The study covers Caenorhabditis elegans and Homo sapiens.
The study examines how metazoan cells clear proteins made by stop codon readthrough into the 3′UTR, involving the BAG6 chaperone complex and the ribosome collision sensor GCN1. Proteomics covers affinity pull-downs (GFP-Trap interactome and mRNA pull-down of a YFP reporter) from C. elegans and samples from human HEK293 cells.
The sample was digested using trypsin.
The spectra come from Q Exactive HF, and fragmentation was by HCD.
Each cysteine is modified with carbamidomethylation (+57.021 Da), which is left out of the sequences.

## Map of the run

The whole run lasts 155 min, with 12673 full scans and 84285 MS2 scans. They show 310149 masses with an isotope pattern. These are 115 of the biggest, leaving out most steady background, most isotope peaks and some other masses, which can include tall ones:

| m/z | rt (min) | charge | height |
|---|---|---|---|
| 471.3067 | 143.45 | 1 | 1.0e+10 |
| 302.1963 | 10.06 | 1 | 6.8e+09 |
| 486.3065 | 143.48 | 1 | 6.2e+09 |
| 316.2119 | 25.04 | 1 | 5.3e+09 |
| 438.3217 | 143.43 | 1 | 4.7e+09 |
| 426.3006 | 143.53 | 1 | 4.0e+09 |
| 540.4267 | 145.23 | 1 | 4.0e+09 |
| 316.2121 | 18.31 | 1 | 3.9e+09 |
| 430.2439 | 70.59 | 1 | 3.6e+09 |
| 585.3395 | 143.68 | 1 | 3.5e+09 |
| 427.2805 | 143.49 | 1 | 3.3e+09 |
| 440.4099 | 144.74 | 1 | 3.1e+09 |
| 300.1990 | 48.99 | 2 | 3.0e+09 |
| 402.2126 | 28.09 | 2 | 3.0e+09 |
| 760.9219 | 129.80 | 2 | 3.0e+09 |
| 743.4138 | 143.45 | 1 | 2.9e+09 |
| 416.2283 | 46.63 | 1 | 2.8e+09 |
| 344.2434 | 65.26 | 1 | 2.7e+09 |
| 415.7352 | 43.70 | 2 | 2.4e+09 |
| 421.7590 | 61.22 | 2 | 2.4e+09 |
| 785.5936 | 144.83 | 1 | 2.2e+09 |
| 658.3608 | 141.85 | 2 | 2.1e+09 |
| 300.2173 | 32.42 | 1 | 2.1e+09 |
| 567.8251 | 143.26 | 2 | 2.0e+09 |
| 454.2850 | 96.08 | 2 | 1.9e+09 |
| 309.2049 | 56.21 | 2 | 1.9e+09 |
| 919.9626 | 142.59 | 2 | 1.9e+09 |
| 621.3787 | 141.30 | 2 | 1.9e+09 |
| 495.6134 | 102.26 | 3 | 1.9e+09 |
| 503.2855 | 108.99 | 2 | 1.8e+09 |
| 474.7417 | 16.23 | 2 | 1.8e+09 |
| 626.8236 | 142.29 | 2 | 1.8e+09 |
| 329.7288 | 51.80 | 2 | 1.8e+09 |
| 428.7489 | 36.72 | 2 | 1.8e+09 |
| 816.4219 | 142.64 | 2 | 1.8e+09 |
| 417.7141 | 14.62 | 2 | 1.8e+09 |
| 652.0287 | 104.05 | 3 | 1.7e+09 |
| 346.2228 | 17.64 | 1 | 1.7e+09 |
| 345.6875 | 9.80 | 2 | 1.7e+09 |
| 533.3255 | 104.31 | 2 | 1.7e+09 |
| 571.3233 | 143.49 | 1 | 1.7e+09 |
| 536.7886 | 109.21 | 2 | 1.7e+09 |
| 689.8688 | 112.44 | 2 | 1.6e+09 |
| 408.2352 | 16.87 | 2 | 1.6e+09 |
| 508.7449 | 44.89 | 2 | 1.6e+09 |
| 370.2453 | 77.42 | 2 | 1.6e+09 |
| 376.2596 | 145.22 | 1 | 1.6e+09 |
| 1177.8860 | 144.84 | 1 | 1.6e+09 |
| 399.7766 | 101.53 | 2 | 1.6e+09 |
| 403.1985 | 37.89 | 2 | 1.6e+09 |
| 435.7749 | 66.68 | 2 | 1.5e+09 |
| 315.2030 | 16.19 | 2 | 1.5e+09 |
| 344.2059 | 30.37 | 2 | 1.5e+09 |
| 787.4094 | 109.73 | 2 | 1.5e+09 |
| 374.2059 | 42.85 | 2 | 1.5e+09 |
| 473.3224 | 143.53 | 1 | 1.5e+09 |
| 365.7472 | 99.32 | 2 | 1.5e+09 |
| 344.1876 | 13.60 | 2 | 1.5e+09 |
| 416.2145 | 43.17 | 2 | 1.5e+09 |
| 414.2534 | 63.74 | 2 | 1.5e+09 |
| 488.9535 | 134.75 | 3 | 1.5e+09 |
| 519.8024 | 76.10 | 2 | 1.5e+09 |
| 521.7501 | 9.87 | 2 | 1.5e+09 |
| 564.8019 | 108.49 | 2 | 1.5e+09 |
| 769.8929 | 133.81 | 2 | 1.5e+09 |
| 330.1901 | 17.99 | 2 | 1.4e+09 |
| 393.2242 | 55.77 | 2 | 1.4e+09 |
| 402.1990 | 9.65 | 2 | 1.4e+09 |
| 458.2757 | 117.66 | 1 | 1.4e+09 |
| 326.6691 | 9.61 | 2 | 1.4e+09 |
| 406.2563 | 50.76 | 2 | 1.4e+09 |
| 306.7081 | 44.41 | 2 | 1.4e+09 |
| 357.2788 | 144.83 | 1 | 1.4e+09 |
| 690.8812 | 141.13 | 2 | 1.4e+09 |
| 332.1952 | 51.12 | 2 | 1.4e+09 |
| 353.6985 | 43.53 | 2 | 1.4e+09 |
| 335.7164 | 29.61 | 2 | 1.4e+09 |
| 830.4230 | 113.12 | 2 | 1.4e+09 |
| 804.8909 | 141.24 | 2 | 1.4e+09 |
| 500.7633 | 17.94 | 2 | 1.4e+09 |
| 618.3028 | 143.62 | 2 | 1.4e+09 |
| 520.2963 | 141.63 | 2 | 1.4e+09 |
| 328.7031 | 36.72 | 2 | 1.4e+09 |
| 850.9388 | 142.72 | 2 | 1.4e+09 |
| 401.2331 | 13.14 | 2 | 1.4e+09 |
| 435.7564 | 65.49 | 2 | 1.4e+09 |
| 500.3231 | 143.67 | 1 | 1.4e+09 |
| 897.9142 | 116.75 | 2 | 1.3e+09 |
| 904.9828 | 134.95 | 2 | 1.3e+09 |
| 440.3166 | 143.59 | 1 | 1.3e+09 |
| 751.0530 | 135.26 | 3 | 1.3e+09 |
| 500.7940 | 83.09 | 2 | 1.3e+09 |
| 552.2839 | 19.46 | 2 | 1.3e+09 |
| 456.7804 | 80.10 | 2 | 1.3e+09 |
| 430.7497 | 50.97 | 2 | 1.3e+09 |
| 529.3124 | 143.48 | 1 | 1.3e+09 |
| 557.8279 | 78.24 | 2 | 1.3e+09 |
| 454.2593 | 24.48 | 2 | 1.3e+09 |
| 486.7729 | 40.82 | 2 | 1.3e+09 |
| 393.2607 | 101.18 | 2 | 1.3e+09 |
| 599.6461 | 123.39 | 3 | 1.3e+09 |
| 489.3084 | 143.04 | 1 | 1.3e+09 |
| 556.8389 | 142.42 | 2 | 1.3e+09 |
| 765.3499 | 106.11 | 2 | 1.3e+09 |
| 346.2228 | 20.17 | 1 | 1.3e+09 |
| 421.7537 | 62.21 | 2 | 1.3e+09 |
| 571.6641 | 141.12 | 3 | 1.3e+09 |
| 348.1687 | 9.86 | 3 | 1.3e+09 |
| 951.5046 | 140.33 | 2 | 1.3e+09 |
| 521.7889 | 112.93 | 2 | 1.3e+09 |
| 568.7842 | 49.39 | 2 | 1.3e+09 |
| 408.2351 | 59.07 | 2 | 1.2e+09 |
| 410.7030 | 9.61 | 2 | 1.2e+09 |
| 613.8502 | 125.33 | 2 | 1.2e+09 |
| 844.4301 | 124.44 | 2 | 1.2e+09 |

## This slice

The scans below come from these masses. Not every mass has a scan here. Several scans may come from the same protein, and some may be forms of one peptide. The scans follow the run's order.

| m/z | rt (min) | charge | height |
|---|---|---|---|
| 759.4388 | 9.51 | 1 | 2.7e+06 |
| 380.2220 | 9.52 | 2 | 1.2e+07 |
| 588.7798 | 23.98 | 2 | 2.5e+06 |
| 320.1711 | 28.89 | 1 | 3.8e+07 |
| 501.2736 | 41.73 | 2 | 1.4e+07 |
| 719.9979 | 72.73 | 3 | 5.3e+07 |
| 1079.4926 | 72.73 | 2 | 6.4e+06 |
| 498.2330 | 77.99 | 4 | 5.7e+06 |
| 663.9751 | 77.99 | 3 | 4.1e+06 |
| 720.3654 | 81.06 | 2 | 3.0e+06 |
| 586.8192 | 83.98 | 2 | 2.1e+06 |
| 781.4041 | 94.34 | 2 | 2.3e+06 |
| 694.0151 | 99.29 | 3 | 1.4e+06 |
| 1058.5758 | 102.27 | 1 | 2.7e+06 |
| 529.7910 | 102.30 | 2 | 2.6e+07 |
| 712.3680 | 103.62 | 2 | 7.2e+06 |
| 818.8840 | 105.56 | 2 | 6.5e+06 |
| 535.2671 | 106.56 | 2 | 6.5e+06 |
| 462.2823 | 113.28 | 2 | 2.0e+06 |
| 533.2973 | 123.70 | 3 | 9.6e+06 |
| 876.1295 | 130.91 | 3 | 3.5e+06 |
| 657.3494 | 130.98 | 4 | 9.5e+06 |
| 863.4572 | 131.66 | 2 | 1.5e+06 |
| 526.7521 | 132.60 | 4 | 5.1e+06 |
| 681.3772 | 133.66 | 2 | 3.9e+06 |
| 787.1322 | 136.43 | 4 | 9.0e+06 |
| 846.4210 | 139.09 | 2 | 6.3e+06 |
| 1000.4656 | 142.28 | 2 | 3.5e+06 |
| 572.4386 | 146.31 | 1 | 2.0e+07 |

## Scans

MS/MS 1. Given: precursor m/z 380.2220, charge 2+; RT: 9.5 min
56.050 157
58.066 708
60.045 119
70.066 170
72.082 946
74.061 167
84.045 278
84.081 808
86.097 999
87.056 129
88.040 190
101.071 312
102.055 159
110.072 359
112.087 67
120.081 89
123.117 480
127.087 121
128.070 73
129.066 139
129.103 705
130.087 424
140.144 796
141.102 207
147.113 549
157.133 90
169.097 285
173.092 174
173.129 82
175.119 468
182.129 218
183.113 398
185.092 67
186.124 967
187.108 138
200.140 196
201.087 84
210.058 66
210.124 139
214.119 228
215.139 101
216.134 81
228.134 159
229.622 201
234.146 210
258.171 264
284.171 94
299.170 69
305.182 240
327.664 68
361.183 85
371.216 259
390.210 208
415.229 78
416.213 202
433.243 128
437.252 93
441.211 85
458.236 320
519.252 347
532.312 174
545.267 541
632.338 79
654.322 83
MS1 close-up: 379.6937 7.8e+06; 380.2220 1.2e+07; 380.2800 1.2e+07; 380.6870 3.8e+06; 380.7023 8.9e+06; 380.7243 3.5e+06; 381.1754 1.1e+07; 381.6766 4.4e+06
Ion assignments:
* 147.11 = y1
* 234.15 = y2
* 305.18 = y3
* 433.24 = y4
* 532.31 = y5
* 228.13 = b2
* 129.10 = y1-H2O
* 130.09 = y1-NH3
* 216.13 = y2-H2O
* 415.23 = y4-H2O
* 416.21 = y4-NH3
* 210.12 = b2-H2O
* 437.25 = b4-H2O
* 101.07 = a1
* 200.14 = a2
* 371.22 = parent-H2O++
* 299.17 = VQA internal
* 60.05 = immonium S
* 72.08 = immonium V
* 84.05 = immonium Q-NH3
* 84.08 = immonium K-NH3
Hits:
1. QVVQASK, 0.99

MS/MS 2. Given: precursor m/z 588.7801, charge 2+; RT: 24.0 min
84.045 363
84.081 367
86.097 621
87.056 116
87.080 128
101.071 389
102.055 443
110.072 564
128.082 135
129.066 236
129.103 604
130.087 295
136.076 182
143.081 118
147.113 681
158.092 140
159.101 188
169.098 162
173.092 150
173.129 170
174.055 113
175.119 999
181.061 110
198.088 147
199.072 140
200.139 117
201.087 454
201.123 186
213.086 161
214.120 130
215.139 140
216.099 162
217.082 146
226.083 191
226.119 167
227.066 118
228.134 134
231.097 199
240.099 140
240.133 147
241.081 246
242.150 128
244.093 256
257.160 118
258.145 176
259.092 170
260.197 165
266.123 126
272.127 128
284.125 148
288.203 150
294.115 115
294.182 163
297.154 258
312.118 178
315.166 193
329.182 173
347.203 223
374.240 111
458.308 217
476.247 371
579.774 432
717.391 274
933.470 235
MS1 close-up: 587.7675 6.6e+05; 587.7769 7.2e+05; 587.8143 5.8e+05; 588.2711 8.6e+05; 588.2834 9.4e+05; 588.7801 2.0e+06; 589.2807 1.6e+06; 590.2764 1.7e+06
Ion assignments:
* 175.12 = y1
* 347.20 = y3
* 476.25 = y4
* 717.39 = y6
* 933.47 = y8
* 244.09 = b2
* 158.09 = y1-NH3
* 226.08 = b2-H2O
* 227.07 = b2-NH3
* 101.07 = a1
* 216.10 = a2
* 579.77 = parent-H2O++
* 84.05 = immonium E-H2O
* 86.10 = immonium L/I
* 102.06 = immonium E
Hits:
1. QDSEQIEATR, 0.99

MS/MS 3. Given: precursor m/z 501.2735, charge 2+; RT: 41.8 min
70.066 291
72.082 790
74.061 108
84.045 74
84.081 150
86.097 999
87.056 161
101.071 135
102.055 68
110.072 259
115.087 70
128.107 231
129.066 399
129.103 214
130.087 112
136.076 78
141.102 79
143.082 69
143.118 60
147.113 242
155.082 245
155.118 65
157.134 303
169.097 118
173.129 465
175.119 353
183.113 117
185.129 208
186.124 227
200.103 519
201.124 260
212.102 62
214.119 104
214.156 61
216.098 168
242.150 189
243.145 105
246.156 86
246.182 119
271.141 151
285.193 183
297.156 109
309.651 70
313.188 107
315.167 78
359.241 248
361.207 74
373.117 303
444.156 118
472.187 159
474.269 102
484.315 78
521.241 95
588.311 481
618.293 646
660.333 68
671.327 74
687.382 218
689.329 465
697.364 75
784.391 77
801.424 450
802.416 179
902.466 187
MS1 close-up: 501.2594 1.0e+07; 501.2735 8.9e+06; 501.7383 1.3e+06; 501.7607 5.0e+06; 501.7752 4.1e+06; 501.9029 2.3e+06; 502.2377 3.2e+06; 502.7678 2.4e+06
Ion assignments:
* 175.12 = y1
* 246.16 = y2
* 359.24 = y3
* 474.27 = y4
* 588.31 = y5
* 687.38 = y6
* 801.42 = y7
* 902.47 = y8
* 201.12 = b2
* 315.17 = b3
* 784.39 = y7-NH3
* 183.11 = b2-H2O
* 297.16 = b3-H2O
* 173.13 = a2
* 72.08 = immonium V
* 74.06 = immonium T
* 86.10 = immonium L/I
* 87.06 = immonium N
Hits:
1. VTNVNDLAR, 0.99

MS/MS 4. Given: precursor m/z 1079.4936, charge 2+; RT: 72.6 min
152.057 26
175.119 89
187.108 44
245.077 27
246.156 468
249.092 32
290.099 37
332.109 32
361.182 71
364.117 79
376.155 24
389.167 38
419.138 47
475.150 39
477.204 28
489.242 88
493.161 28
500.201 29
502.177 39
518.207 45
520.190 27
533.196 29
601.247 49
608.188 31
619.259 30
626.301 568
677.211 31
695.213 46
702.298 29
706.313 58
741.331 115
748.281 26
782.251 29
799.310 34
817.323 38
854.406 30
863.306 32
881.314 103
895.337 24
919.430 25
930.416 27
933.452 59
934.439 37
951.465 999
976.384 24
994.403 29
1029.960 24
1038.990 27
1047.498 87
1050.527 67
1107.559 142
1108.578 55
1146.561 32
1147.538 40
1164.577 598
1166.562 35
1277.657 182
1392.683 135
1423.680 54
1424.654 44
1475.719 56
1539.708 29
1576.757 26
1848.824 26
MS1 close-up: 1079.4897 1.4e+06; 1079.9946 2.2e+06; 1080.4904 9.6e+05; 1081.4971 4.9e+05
Ion assignments:
* 175.12 = y1
* 246.16 = y2
* 361.18 = y3
* 489.24 = y4
* 626.30 = y5
* 741.33 = y6
* 854.41 = y7
* 951.47 = y8
* 1050.53 = y9
* 1107.56 = y10
* 1164.58 = y11
* 1277.66 = y12
* 1392.68 = y13
* 1539.71 = y14
* 1029.96 = y19++
* 187.11 = b2
* 389.17 = b4
* 518.21 = b5
* 619.26 = b6
* 881.31 = b8
* 994.40 = b9
* 933.45 = y8-H2O
* 934.44 = y8-NH3
* 1146.56 = y11-H2O
* 1147.54 = y11-NH3
* 1475.72 = y14-CH4SO
* 500.20 = b5-H2O
* 601.25 = b6-H2O
* 702.30 = b7-CH4SO
* 748.28 = b7-H2O
* 817.32 = b8-CH4SO
* 863.31 = b8-H2O
* 976.38 = b9-H2O
* 1848.82 = b18-CH4SO
* 1047.50 = parent-CH4SO++
* 245.08 = DE internal
* 249.09 = TM[Oxidation] internal
* 290.10 = SSD internal
* 332.11 = SDE internal
* 364.12 = TM[Oxidation]D internal
* 376.16 = M[Oxidation]DI internal
* 419.14 = SSDE internal
* 477.20 = TM[Oxidation]DI internal
* 493.16 = DETM[Oxidation] internal
* 706.31 = PLDHQD internal
Hits:
1. VSSDETM[Oxidation]DIGGVPLDHQDAR, 0.99

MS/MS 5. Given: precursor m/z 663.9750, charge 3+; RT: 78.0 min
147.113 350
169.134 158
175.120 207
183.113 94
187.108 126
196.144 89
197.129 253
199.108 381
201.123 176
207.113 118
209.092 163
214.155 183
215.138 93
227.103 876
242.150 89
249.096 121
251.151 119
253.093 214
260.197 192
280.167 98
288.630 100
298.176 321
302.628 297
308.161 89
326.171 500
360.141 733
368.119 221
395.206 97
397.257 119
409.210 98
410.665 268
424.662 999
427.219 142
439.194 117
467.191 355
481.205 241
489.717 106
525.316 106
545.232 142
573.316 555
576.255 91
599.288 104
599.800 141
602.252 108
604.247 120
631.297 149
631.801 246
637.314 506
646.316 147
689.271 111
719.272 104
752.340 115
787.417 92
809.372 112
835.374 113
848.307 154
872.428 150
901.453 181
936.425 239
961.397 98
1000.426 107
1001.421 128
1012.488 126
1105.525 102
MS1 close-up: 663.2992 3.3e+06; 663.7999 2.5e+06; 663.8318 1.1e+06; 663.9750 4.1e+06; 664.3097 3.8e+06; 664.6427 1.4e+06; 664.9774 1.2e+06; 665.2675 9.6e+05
Ion assignments:
* 147.11 = y1
* 260.20 = y2
* 397.26 = y3
* 525.32 = y4
* 787.42 = y6
* 901.45 = y7
* 253.09 = b2
* 368.12 = b3
* 467.19 = b4
* 604.25 = b5
* 302.63 = b5++
* 719.27 = b6
* 360.14 = b6++
* 848.31 = b7
* 424.66 = b7++
* 961.40 = b8
* 481.21 = b8++
* 545.23 = b9++
* 602.25 = b10++
* 1012.49 = y8-NH3
* 439.19 = a4
* 576.26 = a5
Hits:
1. HDDVHDELQNFDQHIK, 0.99

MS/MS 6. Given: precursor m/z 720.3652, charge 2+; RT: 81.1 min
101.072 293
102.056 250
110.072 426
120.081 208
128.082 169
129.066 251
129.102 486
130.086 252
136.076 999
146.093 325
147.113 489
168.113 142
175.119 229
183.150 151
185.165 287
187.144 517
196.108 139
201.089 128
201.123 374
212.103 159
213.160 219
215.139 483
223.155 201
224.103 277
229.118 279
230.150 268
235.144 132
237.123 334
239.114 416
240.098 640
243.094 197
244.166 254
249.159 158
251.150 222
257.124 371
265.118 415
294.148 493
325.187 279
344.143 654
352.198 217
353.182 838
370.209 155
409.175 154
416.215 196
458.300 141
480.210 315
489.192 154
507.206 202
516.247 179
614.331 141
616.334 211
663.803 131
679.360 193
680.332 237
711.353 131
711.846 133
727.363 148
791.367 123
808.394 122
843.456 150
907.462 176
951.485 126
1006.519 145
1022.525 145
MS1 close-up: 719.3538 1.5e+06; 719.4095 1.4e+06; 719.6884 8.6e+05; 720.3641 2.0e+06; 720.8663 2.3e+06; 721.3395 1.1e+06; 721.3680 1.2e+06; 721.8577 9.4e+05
Ion assignments:
* 147.11 = y1
* 294.15 = y2
* 409.18 = y3
* 480.21 = y4
* 680.33 = y6
* 808.39 = y7
* 907.46 = y8
* 257.12 = b2
* 370.21 = b3
* 129.10 = y1-H2O
* 130.09 = y1-NH3
* 230.15 = y2-CH4SO
* 416.22 = y4-CH4SO
* 616.33 = y6-CH4SO
* 791.37 = y7-NH3
* 843.46 = y8-CH4SO
* 1006.52 = y9-CH4SO
* 239.11 = b2-H2O
* 240.10 = b2-NH3
* 352.20 = b3-H2O
* 353.18 = b3-NH3
* 516.25 = b4-NH3
* 614.33 = b5-H2O
* 101.07 = a1
* 711.35 = parent-H2O++
* 711.85 = parent-NH3++
* 136.08 = immonium Y
Hits:
1. QQLYVQSIADM[Oxidation]K, 0.99

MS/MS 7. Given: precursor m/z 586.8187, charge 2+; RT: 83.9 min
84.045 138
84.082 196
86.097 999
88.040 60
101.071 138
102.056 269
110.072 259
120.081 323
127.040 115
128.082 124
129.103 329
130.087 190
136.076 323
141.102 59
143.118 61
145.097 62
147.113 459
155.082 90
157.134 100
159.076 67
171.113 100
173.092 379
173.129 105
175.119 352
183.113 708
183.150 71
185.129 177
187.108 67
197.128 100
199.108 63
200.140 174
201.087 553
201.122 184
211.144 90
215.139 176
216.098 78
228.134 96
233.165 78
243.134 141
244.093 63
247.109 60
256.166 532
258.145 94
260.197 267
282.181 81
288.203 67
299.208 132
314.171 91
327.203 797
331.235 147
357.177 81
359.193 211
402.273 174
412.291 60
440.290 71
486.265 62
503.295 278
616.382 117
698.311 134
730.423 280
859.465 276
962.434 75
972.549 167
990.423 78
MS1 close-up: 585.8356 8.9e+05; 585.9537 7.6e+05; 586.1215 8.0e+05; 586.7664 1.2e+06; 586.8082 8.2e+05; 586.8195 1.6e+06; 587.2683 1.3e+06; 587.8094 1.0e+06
Ion assignments:
* 175.12 = y1
* 288.20 = y2
* 503.30 = y4
* 616.38 = y5
* 730.42 = y6
* 859.47 = y7
* 972.55 = y8
* 201.09 = b2
* 314.17 = b3
* 486.27 = y4-NH3
* 173.09 = a2
* 357.18 = LEN internal
* 84.05 = immonium E-H2O
* 86.10 = immonium L/I
* 101.07 = immonium Q
* 102.06 = immonium E
Hits:
1. AELENLSQLR, 0.99

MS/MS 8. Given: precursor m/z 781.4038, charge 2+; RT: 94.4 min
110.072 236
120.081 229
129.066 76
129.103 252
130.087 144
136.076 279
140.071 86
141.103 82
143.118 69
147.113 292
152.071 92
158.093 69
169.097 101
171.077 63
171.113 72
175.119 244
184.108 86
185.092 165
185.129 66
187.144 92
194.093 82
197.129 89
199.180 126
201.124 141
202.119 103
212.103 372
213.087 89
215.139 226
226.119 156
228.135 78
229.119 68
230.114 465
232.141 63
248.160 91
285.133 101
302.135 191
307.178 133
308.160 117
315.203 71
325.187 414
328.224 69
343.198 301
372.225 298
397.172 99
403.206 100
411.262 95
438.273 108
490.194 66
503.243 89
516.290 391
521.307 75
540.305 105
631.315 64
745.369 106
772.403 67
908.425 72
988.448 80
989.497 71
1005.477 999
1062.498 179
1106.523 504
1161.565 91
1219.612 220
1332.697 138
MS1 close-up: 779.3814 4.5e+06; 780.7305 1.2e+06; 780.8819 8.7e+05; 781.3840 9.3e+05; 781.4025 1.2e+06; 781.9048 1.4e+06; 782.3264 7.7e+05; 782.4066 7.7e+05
Ion assignments:
* 175.12 = y1
* 232.14 = y2
* 403.21 = y4
* 516.29 = y5
* 631.32 = y6
* 908.43 = y8
* 1005.48 = y9
* 503.24 = y9++
* 1106.52 = y10
* 1219.61 = y11
* 1332.70 = y12
* 230.11 = b2
* 343.20 = b3
* 158.09 = y1-NH3
* 988.45 = y9-NH3
* 212.10 = b2-H2O
* 213.09 = b2-NH3
* 325.19 = b3-H2O
* 438.27 = b4-H2O
* 540.31 = b5-NH3
* 202.12 = a2
* 315.20 = a3
* 772.40 = parent-H2O++
* 143.12 = LG-CO internal
* 171.11 = LG internal
* 187.14 = TL-CO internal
* 197.13 = TL-H2O internal
* 201.12 = DL-CO internal
* 215.14 = TL internal
* 229.12 = DL internal
* 328.22 = TLI internal
* 490.19 = PYND internal
* 136.08 = immonium Y
Hits:
1. QTLITPYNDLGNGR, 0.99

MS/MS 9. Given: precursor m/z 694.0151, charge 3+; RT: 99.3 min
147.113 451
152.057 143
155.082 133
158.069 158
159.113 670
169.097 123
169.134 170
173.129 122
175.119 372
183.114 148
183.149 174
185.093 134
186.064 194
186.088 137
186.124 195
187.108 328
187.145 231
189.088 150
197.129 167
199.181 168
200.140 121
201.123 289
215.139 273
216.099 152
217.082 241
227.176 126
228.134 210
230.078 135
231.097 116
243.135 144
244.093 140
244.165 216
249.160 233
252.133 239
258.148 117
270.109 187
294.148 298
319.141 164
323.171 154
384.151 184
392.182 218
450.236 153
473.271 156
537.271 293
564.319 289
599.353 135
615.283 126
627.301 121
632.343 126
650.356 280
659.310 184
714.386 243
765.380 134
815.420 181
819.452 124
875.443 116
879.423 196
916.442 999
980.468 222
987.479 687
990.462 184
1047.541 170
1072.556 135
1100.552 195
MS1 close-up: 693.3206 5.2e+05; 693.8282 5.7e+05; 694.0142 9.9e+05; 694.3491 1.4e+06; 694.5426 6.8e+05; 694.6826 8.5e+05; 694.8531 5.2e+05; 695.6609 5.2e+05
Ion assignments:
* 147.11 = y1
* 294.15 = y2
* 450.24 = y4
* 537.27 = y5
* 650.36 = y6
* 765.38 = y7
* 879.42 = y8
* 980.47 = y9
* 599.35 = b5
* 714.39 = b6
* 916.44 = b8
* 987.48 = b9
* 1100.55 = b10
* 473.27 = y5-CH4SO
* 632.34 = y6-H2O
* 258.15 = LSG internal
Hits:
1. TRVLEDSDALTNDLSGVM[Oxidation]K, 0.99

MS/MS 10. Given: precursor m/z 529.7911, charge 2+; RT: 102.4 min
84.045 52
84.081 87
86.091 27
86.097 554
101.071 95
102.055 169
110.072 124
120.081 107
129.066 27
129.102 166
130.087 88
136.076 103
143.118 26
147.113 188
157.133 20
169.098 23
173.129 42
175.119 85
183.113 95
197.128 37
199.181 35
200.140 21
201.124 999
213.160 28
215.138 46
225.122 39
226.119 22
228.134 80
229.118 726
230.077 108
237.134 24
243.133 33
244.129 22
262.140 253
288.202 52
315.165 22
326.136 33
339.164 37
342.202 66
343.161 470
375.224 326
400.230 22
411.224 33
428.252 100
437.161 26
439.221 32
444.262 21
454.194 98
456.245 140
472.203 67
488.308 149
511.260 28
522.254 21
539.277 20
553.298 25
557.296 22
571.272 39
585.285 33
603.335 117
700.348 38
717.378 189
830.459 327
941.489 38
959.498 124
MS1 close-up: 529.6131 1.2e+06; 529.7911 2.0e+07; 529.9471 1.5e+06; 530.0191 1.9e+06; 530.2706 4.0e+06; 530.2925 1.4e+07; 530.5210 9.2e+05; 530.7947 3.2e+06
Ion assignments:
* 147.11 = y1
* 262.14 = y2
* 375.22 = y3
* 488.31 = y4
* 603.34 = y5
* 717.38 = y6
* 830.46 = y7
* 959.50 = y8
* 229.12 = b2
* 342.20 = b3
* 456.25 = b4
* 571.27 = b5
* 129.10 = y1-H2O
* 130.09 = y1-NH3
* 244.13 = y2-H2O
* 700.35 = y6-NH3
* 941.49 = y8-H2O
* 439.22 = b4-NH3
* 201.12 = a2
* 428.25 = a4
* 200.14 = LN-CO internal
* 215.14 = EL-CO internal
* 225.12 = EL-H2O internal
* 228.13 = LN internal
* 230.08 = ND internal
* 243.13 = EL internal
* 343.16 = LND internal
* 472.20 = ELND internal
* 84.05 = immonium E-H2O
* 84.08 = immonium K-NH3
* 86.10 = immonium L/I
* 102.06 = immonium E
Hits:
1. VELNDILDK, 0.99

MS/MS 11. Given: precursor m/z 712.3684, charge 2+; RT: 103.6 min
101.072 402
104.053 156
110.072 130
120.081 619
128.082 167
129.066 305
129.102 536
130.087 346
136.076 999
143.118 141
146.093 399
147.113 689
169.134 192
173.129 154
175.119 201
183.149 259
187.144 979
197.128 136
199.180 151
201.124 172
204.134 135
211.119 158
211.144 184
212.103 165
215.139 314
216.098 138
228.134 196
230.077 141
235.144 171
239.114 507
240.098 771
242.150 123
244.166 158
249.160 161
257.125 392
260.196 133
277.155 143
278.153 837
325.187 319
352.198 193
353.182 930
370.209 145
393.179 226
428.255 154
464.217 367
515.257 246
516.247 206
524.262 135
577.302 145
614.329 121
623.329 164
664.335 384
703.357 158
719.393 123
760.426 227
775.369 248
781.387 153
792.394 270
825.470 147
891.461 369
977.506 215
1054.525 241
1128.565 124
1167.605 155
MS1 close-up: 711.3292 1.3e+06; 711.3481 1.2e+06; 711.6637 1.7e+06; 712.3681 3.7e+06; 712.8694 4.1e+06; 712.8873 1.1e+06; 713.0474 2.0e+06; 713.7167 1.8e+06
Against scan 6, this peptide measures about 15.99 Da lighter. The peaks in common include scan 6's b2, b3 and y1. Moved by the same mass: that scan's y2 to 278.15, y3 to 393.18, y4 to 464.22, y6 to 664.34, y7 to 792.39.
Ion assignments:
* 147.11 = y1
* 278.15 = y2
* 393.18 = y3
* 464.22 = y4
* 577.30 = y5
* 664.34 = y6
* 792.39 = y7
* 891.46 = y8
* 1054.53 = y9
* 1167.61 = y10
* 257.13 = b2
* 370.21 = b3
* 129.10 = y1-H2O
* 130.09 = y1-NH3
* 775.37 = y7-NH3
* 239.11 = b2-H2O
* 240.10 = b2-NH3
* 352.20 = b3-H2O
* 353.18 = b3-NH3
* 515.26 = b4-H2O
* 516.25 = b4-NH3
* 614.33 = b5-H2O
* 1128.57 = b10-H2O
* 101.07 = a1
* 703.36 = parent-H2O++
* 173.13 = SI-CO internal
* 201.12 = SI internal
* 216.10 = QS internal
* 228.13 = VQ internal
* 242.15 = QL internal
* 249.16 = LY-CO internal
* 277.16 = LY internal
* 104.05 = immonium M
* 136.08 = immonium Y
Hits:
1. QQLYVQSIADMK, 0.99

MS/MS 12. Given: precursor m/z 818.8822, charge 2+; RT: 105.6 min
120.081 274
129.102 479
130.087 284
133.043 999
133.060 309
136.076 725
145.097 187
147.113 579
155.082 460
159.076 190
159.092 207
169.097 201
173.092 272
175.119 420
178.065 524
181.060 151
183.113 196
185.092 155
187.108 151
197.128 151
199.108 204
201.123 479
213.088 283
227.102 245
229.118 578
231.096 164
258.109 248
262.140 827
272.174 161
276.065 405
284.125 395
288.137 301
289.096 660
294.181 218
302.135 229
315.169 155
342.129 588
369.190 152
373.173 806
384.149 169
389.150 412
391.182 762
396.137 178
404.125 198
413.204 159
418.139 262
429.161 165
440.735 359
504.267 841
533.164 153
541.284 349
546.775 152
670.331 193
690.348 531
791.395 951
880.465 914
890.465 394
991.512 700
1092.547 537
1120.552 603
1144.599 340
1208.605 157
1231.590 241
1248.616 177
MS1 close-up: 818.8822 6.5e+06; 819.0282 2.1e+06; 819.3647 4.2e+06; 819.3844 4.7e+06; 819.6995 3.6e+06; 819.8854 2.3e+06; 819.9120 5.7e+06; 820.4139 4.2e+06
Ion assignments:
* 147.11 = y1
* 262.14 = y2
* 391.18 = y3
* 504.27 = y4
* 690.35 = y5
* 791.40 = y6
* 890.47 = y7
* 991.51 = y8
* 1120.55 = y9
* 1248.62 = y10
* 229.12 = b2
* 389.15 = b3
* 129.10 = y1-H2O
* 130.09 = y1-NH3
* 373.17 = y3-H2O
* 1231.59 = y10-NH3
* 201.12 = a2
* 404.13 = DCQ internal
* 418.14 = CQE internal
* 533.16 = DCQE internal
* 133.04 = immonium C(cam)
* 159.09 = immonium W
Hits:
1. IDCQETVTWIEDK, 0.99

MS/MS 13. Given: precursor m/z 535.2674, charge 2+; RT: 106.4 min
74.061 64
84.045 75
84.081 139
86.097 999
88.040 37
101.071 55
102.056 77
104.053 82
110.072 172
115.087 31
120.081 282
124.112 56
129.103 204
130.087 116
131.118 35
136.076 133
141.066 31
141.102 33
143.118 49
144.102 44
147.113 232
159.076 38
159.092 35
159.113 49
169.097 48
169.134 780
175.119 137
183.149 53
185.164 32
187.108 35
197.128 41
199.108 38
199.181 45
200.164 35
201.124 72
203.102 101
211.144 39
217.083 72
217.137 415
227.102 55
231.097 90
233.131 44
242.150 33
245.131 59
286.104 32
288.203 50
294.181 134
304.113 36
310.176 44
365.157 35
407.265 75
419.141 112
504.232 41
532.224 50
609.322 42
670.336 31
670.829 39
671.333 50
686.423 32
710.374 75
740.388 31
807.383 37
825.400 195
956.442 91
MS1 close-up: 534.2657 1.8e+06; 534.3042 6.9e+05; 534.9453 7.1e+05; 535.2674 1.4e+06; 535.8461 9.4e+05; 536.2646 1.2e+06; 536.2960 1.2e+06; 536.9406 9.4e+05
Ion assignments:
* 147.11 = y1
* 294.18 = y2
* 407.27 = y3
* 609.32 = y5
* 710.37 = y6
* 825.40 = y7
* 956.44 = y8
* 245.13 = b2
* 129.10 = y1-H2O
* 130.09 = y1-NH3
* 807.38 = y7-H2O
* 217.14 = a2
* 217.08 = DT internal
* 286.10 = DTS-H2O internal
* 304.11 = DTS internal
* 419.14 = DTSD internal
* 74.06 = immonium T
* 84.08 = immonium K-NH3
* 86.10 = immonium L/I
* 88.04 = immonium D
* 104.05 = immonium M
* 120.08 = immonium F
Hits:
1. LMDTSDLFK, 0.99

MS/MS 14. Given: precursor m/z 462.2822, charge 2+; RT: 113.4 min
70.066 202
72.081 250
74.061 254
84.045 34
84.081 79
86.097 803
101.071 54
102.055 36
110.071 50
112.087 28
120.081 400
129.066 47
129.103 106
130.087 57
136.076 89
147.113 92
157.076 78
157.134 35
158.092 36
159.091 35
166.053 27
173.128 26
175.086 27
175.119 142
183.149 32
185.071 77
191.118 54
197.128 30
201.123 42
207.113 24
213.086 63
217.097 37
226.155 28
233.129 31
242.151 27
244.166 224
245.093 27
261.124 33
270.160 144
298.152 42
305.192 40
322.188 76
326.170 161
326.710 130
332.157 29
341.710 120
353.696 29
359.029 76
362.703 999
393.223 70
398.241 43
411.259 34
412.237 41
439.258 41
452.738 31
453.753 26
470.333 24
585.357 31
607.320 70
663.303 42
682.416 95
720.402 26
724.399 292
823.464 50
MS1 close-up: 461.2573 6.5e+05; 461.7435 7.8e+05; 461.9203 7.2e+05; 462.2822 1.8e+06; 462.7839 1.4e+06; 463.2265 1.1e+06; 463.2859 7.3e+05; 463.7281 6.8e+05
Ion assignments:
* 147.11 = y1
* 244.17 = y2
* 470.33 = y4
* 585.36 = y5
* 682.42 = y6
* 341.71 = y6++
* 129.07 = b2
* 242.15 = b3
* 129.10 = y1-H2O
* 130.09 = y1-NH3
* 226.16 = y2-H2O
* 101.07 = a2
* 326.17 = LPD internal
* 439.26 = LPDL internal
* 70.07 = immonium P
* 84.08 = immonium K-NH3
* 86.10 = immonium L/I
Hits:
1. GALPDLLPK, 0.99

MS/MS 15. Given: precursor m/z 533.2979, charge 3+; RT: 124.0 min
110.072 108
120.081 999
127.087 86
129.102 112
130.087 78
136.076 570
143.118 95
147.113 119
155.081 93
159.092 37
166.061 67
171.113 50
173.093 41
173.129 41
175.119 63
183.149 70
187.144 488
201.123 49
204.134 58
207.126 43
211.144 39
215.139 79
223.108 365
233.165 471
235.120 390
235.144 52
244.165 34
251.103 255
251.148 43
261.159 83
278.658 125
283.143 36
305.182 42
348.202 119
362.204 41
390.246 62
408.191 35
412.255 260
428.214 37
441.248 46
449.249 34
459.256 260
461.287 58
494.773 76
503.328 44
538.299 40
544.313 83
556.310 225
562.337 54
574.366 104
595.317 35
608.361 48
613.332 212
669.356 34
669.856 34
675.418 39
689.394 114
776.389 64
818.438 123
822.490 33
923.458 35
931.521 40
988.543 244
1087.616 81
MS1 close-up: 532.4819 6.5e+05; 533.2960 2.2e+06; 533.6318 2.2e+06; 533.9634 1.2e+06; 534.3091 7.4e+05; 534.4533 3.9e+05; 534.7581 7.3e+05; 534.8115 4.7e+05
Ion assignments:
* 147.11 = y1
* 204.13 = y2
* 305.18 = y3
* 362.20 = y4
* 459.26 = y5
* 556.31 = y6
* 278.66 = y6++
* 613.33 = y7
* 776.39 = y8
* 923.46 = y9
* 215.14 = b2
* 449.25 = b4
* 562.34 = b5
* 675.42 = b6
* 822.49 = b7
* 129.10 = y1-H2O
* 130.09 = y1-NH3
* 173.09 = y4-NH3++
* 441.25 = y5-H2O
* 538.30 = y6-H2O
* 595.32 = y7-H2O
* 187.14 = a2
* 127.09 = GP-CO internal
* 155.08 = GP internal
* 183.15 = LP-CO internal
* 207.13 = PH-CO internal
* 211.14 = LP internal
* 233.17 = LF-CO internal
* 235.12 = PH internal
* 251.15 = HL internal
* 261.16 = LF internal
* 348.20 = LPH internal
* 461.29 = LPHL internal
* 110.07 = immonium H
* 120.08 = immonium F
* 136.08 = immonium Y
Hits:
1. TLPHLLFYGPPGTGK, 0.99

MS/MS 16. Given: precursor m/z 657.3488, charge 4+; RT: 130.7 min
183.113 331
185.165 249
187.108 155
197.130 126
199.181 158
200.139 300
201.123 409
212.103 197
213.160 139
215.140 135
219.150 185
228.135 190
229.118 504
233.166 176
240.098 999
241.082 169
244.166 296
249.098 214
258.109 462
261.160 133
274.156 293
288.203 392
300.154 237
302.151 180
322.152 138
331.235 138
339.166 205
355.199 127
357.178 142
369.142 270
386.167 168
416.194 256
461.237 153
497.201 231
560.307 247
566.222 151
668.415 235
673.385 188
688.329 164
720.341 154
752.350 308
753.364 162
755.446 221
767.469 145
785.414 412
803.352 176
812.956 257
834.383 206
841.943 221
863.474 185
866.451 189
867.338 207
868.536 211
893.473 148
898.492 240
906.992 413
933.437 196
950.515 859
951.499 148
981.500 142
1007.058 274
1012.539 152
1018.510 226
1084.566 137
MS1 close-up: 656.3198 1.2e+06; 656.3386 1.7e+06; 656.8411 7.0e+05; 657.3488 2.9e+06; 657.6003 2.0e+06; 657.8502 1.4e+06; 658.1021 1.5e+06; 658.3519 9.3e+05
Ion assignments:
* 331.24 = y3
* 668.42 = y6
* 767.47 = y7
* 868.54 = y8
* 755.45 = y14++
* 812.96 = y15++
* 863.47 = y16++
* 906.99 = y17++
* 950.52 = y18++
* 1007.06 = y19++
* 258.11 = b2
* 200.14 = y2-H2O
* 201.12 = y2-NH3
* 898.49 = y17-NH3++
* 240.10 = b2-H2O
* 241.08 = b2-NH3
* 369.14 = b3-H2O
* 497.20 = b4-H2O
* 339.17 = EQV-H2O internal
* 357.18 = EQV internal
* 386.17 = QEQ internal
Hits:
1. EQEQVLSSTDTGRDIVTVSHLLAK, 0.90

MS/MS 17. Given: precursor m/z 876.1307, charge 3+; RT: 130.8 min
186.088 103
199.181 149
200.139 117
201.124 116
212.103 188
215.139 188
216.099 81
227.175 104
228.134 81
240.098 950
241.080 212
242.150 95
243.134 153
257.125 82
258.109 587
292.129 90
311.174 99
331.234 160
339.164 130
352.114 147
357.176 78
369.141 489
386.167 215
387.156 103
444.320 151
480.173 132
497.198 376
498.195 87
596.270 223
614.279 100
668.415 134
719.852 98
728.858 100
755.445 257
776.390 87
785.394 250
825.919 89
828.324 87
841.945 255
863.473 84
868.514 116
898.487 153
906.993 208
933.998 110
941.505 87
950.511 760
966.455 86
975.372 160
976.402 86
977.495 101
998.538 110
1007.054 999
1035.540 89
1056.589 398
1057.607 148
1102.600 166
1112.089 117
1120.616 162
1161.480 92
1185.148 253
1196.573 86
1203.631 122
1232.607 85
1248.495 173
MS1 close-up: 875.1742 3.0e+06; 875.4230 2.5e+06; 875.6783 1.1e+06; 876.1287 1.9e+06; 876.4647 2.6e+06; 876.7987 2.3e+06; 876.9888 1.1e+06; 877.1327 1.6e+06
The same neutral mass as scan 16, in a different charge state and at about the same time. Recurring here: scan 16's b2, y3, y6, y14++, y16++, y17++, y18++ and y19++.
Ion assignments:
* 331.23 = y3
* 444.32 = y4
* 668.42 = y6
* 868.51 = y8
* 755.45 = y14++
* 863.47 = y16++
* 906.99 = y17++
* 950.51 = y18++
* 1007.05 = y19++
* 1056.59 = y20++
* 1120.62 = y21++
* 1185.15 = y22++
* 258.11 = b2
* 387.16 = b3
* 614.28 = b5
* 200.14 = y2-H2O
* 201.12 = y2-NH3
* 898.49 = y17-NH3++
* 941.51 = y18-H2O++
* 998.54 = y19-NH3++
* 1112.09 = y21-NH3++
* 240.10 = b2-H2O
* 241.08 = b2-NH3
* 369.14 = b3-H2O
* 497.20 = b4-H2O
* 596.27 = b5-H2O
* 199.18 = LL-CO internal
* 227.18 = LL internal
* 228.13 = QV internal
* 339.16 = EQV-H2O internal
* 357.18 = EQV internal
* 386.17 = QEQ internal
Hits:
1. EQEQVLSSTDTGRDIVTVSHLLAK, 0.99

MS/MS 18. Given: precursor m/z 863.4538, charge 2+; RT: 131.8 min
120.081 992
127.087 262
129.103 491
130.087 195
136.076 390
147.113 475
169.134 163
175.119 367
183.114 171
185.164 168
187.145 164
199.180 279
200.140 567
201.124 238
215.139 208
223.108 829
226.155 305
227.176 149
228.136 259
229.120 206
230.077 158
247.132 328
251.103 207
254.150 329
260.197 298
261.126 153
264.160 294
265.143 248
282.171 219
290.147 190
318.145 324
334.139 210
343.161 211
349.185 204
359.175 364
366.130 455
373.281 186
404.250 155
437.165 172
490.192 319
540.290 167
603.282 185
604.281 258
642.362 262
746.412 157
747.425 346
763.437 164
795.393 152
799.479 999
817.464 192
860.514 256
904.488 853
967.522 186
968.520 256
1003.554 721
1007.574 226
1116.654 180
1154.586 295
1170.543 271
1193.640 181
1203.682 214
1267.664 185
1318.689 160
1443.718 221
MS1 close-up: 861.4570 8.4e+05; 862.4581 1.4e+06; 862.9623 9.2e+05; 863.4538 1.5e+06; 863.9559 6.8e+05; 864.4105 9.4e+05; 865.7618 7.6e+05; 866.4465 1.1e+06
Ion assignments:
* 175.12 = y1
* 349.19 = y3
* 746.41 = y7
* 817.46 = y8
* 904.49 = y9
* 1003.55 = y10
* 1116.65 = y11
* 1203.68 = y12
* 1318.69 = y13
* 318.15 = b3-H2O
* 334.14 = FAD internal
* 120.08 = immonium F
Hits:
1. TSFADSLVSANAVISSR via the M+1 peak, 0.90

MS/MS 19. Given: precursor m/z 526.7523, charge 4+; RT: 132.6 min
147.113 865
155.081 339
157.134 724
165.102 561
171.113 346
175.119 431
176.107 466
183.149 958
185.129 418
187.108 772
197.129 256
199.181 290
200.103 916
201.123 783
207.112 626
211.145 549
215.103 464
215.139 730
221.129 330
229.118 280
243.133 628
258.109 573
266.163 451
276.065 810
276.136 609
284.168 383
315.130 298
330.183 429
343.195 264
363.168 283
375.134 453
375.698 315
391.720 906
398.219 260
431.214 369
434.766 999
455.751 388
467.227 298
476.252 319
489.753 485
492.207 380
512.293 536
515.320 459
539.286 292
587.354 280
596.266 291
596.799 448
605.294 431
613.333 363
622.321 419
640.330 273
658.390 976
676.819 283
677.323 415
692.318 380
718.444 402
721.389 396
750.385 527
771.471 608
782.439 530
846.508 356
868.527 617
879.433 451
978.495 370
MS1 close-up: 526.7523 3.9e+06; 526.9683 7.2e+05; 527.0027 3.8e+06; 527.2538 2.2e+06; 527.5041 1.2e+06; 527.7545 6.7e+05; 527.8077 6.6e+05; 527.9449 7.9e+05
Ion assignments:
* 147.11 = y1
* 284.17 = y2
* 613.33 = y5
* 750.39 = y6
* 375.70 = y6++
* 879.43 = y7
* 978.50 = y8
* 489.75 = y8++
* 539.29 = y9++
* 596.80 = y10++
* 676.82 = y11++
* 201.12 = b2
* 476.25 = b4
* 605.29 = b5
* 266.16 = y2-H2O
* 431.21 = y7-H2O++
* 330.18 = b3-H2O
* 363.17 = SFQ internal
* 375.13 = CDV internal
* 467.23 = VEHT internal
* 492.21 = SFQE internal
* 677.32 = y11++ isotope
Hits:
1. ISFQEFCDVVEHTEVHK, 0.99

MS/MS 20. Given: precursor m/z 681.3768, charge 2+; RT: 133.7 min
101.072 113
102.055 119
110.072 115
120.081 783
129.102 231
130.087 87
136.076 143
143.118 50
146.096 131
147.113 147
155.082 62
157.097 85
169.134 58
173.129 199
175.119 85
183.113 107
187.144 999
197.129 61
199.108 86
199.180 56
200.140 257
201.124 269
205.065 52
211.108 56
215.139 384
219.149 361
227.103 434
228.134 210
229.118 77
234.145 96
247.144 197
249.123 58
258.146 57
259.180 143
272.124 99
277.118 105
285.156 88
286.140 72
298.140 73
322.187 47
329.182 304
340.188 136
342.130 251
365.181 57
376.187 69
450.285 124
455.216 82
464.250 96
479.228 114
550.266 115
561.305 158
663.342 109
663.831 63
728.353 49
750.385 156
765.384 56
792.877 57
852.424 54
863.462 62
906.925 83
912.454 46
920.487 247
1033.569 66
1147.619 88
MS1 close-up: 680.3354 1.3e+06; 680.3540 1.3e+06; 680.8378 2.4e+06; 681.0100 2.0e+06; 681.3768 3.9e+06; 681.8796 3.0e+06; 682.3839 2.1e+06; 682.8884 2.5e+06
Ion assignments:
* 147.11 = y1
* 234.15 = y2
* 365.18 = y3
* 479.23 = y4
* 550.27 = y5
* 750.39 = y7
* 863.46 = y8
* 920.49 = y9
* 1033.57 = y10
* 1147.62 = y11
* 215.14 = b2
* 329.18 = b3
* 129.10 = y1-H2O
* 130.09 = y1-NH3
* 197.13 = b2-H2O
* 187.14 = a2
* 258.15 = GLS internal
* 285.16 = NLG internal
Hits:
1. TINLGLSLANMSK, 0.99
Probably co-isolated: VFEVSLGDLNNSEADFRK [z=3] - b2 247.14, b3 376.19, y3 450.29, y6 765.38, y7 852.42

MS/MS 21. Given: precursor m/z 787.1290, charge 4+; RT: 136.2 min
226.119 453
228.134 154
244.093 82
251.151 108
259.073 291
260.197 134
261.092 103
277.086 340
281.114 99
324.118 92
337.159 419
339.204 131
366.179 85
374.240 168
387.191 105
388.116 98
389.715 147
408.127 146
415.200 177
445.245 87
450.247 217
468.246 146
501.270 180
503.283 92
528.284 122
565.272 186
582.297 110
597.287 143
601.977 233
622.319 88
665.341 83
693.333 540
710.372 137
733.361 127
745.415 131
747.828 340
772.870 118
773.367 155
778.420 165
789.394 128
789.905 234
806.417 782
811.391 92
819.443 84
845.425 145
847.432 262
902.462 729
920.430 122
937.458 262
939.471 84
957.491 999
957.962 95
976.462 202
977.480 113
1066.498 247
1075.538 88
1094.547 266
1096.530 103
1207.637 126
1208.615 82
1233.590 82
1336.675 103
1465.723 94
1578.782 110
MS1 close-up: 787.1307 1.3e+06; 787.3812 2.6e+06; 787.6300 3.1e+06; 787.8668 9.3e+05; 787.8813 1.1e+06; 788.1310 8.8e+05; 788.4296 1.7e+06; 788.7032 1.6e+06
Ion assignments:
* 260.20 = y2
* 374.24 = y3
* 503.28 = y4
* 745.42 = y6
* 957.49 = y8
* 1094.55 = y9
* 1207.64 = y10
* 1336.68 = y11
* 1465.72 = y12
* 733.36 = y12++
* 789.91 = y13++
* 902.46 = y15++
* 601.98 = y15+++
* 337.16 = b3
* 450.25 = b4
* 565.27 = b5
* 693.33 = b6
* 806.42 = b7
* 937.46 = b8
* 1066.50 = b9
* 939.47 = y8-H2O
* 845.43 = y14-NH3++
* 789.39 = b7-NH3
* 920.43 = b8-NH3
* 665.34 = a6
* 778.42 = a7
* 226.12 = PQ internal
* 228.13 = NI internal
* 244.09 = DQ internal
* 251.15 = HI internal
* 259.07 = EM[Oxidation]-H2O internal
* 261.09 = ME internal
* 277.09 = EM[Oxidation] internal
* 339.20 = PQL internal
* 366.18 = HID internal
* 408.13 = MEM[Oxidation] internal
* 468.25 = EPQL internal
* 597.29 = PQLEE internal
* 710.37 = PQLEEL internal
Hits:
1. AQHIDQLMEM[Oxidation]EPQLEELHPDELENIK, 0.99

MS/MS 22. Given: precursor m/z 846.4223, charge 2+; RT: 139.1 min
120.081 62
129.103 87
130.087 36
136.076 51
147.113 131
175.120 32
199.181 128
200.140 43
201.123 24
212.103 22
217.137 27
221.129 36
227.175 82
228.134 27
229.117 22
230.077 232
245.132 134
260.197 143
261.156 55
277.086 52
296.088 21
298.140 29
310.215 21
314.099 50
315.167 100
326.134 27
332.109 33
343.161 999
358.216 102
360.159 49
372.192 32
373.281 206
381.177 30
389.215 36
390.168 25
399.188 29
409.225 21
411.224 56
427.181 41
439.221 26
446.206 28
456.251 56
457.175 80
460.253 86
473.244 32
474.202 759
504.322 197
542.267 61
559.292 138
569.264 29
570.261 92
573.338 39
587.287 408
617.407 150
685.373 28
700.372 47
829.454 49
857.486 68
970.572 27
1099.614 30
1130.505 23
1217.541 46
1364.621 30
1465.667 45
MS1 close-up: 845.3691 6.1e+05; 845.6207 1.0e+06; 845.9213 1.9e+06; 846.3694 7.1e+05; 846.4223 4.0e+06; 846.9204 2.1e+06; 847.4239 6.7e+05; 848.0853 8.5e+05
Ion assignments:
* 147.11 = y1
* 261.16 = y2
* 389.22 = y3
* 460.25 = y4
* 573.34 = y5
* 857.49 = y8
* 970.57 = y9
* 1099.61 = y10
* 332.11 = b3
* 129.10 = y1-H2O
* 130.09 = y1-NH3
* 372.19 = y3-NH3
* 314.10 = b3-H2O
* 427.18 = b4-H2O
Hits:
1. EDSIM[Oxidation]ELGNILAQNK via the M+1 peak, 0.90

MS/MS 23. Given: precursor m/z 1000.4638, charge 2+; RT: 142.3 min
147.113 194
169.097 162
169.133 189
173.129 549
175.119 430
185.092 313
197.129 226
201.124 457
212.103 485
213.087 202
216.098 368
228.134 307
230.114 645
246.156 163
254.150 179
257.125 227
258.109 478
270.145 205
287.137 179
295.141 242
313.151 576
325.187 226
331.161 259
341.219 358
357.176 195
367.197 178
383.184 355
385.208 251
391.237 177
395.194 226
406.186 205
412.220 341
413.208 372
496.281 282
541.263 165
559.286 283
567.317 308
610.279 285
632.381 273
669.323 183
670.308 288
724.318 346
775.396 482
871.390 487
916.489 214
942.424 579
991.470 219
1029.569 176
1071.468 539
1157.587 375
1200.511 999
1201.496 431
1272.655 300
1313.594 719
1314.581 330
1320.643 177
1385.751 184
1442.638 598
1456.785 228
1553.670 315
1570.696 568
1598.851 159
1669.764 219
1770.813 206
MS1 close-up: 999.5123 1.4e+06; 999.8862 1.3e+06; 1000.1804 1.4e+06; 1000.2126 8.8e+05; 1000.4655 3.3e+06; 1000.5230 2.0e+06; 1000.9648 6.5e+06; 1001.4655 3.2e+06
Ion assignments:
* 175.12 = y1
* 246.16 = y2
* 406.19 = y3
* 610.28 = y5
* 724.32 = y6
* 871.39 = y7
* 942.42 = y8
* 1071.47 = y9
* 1200.51 = y10
* 1313.59 = y11
* 1442.64 = y12
* 1570.70 = y13
* 1669.76 = y14
* 1770.81 = y15
* 230.11 = b2
* 331.16 = b3
* 1553.67 = y13-NH3
* 212.10 = b2-H2O
* 213.09 = b2-NH3
* 313.15 = b3-H2O
* 412.22 = b4-H2O
* 413.21 = b4-NH3
* 541.26 = b5-NH3
* 669.32 = b6-H2O
* 670.31 = b6-NH3
* 173.13 = TV-CO internal
* 201.12 = TV internal
* 228.13 = VQ internal
* 258.11 = QE internal
* 357.18 = VQE internal
Hits:
1. QTTVQEIEEAFNGFCAR, 0.99

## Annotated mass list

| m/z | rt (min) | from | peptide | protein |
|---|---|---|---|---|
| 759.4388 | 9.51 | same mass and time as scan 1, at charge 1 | QVVQASK | ZK795.3 |
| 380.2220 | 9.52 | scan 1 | QVVQASK | ZK795.3 |
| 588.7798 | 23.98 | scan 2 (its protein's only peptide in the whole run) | QDSEQIEATR | Cation efflux protein cytoplasmic domain-containing protein (Q20864) (rests on one peptide) |
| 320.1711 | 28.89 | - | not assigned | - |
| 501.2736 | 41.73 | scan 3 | VTNVNDLAR | unc-70 |
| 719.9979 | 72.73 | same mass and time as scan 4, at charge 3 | VSSDETM[Oxidation]DIGGVPLDHQDAR | lpd-5 |
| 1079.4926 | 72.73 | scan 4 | VSSDETM[Oxidation]DIGGVPLDHQDAR | lpd-5 |
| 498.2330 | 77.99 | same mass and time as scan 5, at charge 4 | HDDVHDELQNFDQHIK | unc-70 |
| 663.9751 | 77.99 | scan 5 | HDDVHDELQNFDQHIK | unc-70 |
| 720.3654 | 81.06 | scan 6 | QQLYVQSIADM[Oxidation]K | unc-70 |
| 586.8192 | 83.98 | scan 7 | AELENLSQLR | unc-70 |
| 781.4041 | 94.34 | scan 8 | QTLITPYNDLGNGR | cap-1 |
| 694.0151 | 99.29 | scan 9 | TRVLEDSDALTNDLSGVM[Oxidation]K | unc-70 |
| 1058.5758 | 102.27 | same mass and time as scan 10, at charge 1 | VELNDILDK | lpd-5 |
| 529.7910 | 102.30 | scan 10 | VELNDILDK | lpd-5 |
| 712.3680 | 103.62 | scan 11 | QQLYVQSIADMK | unc-70 |
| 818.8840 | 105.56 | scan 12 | IDCQETVTWIEDK | unc-70 |
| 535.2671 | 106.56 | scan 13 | LMDTSDLFK | unc-70 |
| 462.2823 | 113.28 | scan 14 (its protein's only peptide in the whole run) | GALPDLLPK | mig-15 (rests on one peptide) |
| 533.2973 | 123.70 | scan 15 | TLPHLLFYGPPGTGK | F44B9.8 |
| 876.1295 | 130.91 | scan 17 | EQEQVLSSTDTGRDIVTVSHLLAK | unc-70 |
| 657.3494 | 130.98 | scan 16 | EQEQVLSSTDTGRDIVTVSHLLAK | unc-70 |
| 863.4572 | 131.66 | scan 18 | TSFADSLVSANAVISSR via the M+1 peak | Elongation factor-like 1 (O17944) |
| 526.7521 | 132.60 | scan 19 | ISFQEFCDVVEHTEVHK | cnb-1 |
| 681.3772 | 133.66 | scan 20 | TINLGLSLANMSK | pcn-1 |
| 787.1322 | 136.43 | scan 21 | AQHIDQLMEM[Oxidation]EPQLEELHPDELENIK | unc-70 |
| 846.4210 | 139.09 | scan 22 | EDSIM[Oxidation]ELGNILAQNK via the M+1 peak | - |
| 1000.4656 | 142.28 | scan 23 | QTTVQEIEEAFNGFCAR | vha-9 |
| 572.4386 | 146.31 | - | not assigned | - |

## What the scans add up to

- Scans 3, 5, 6, 7, 9, 11, 12, 13, 16, 17 and 21: 9 peptides of Spectrin beta chain (unc-70, E0AHA7). These scans cover residues 715-738, 845-860, 891-900, 964-972, 1021-1052, 1441-1452, 1492-1517 and 1966-1974 of its 2326 residues.
- Scans 4 and 10: 2 peptides of NADH dehydrogenase [ubiquinone] iron-sulfur protein 4, mitochondrial (lpd-5, Q9N4L8). These scans cover residues 38-46 and 55-74 of its 176 residues.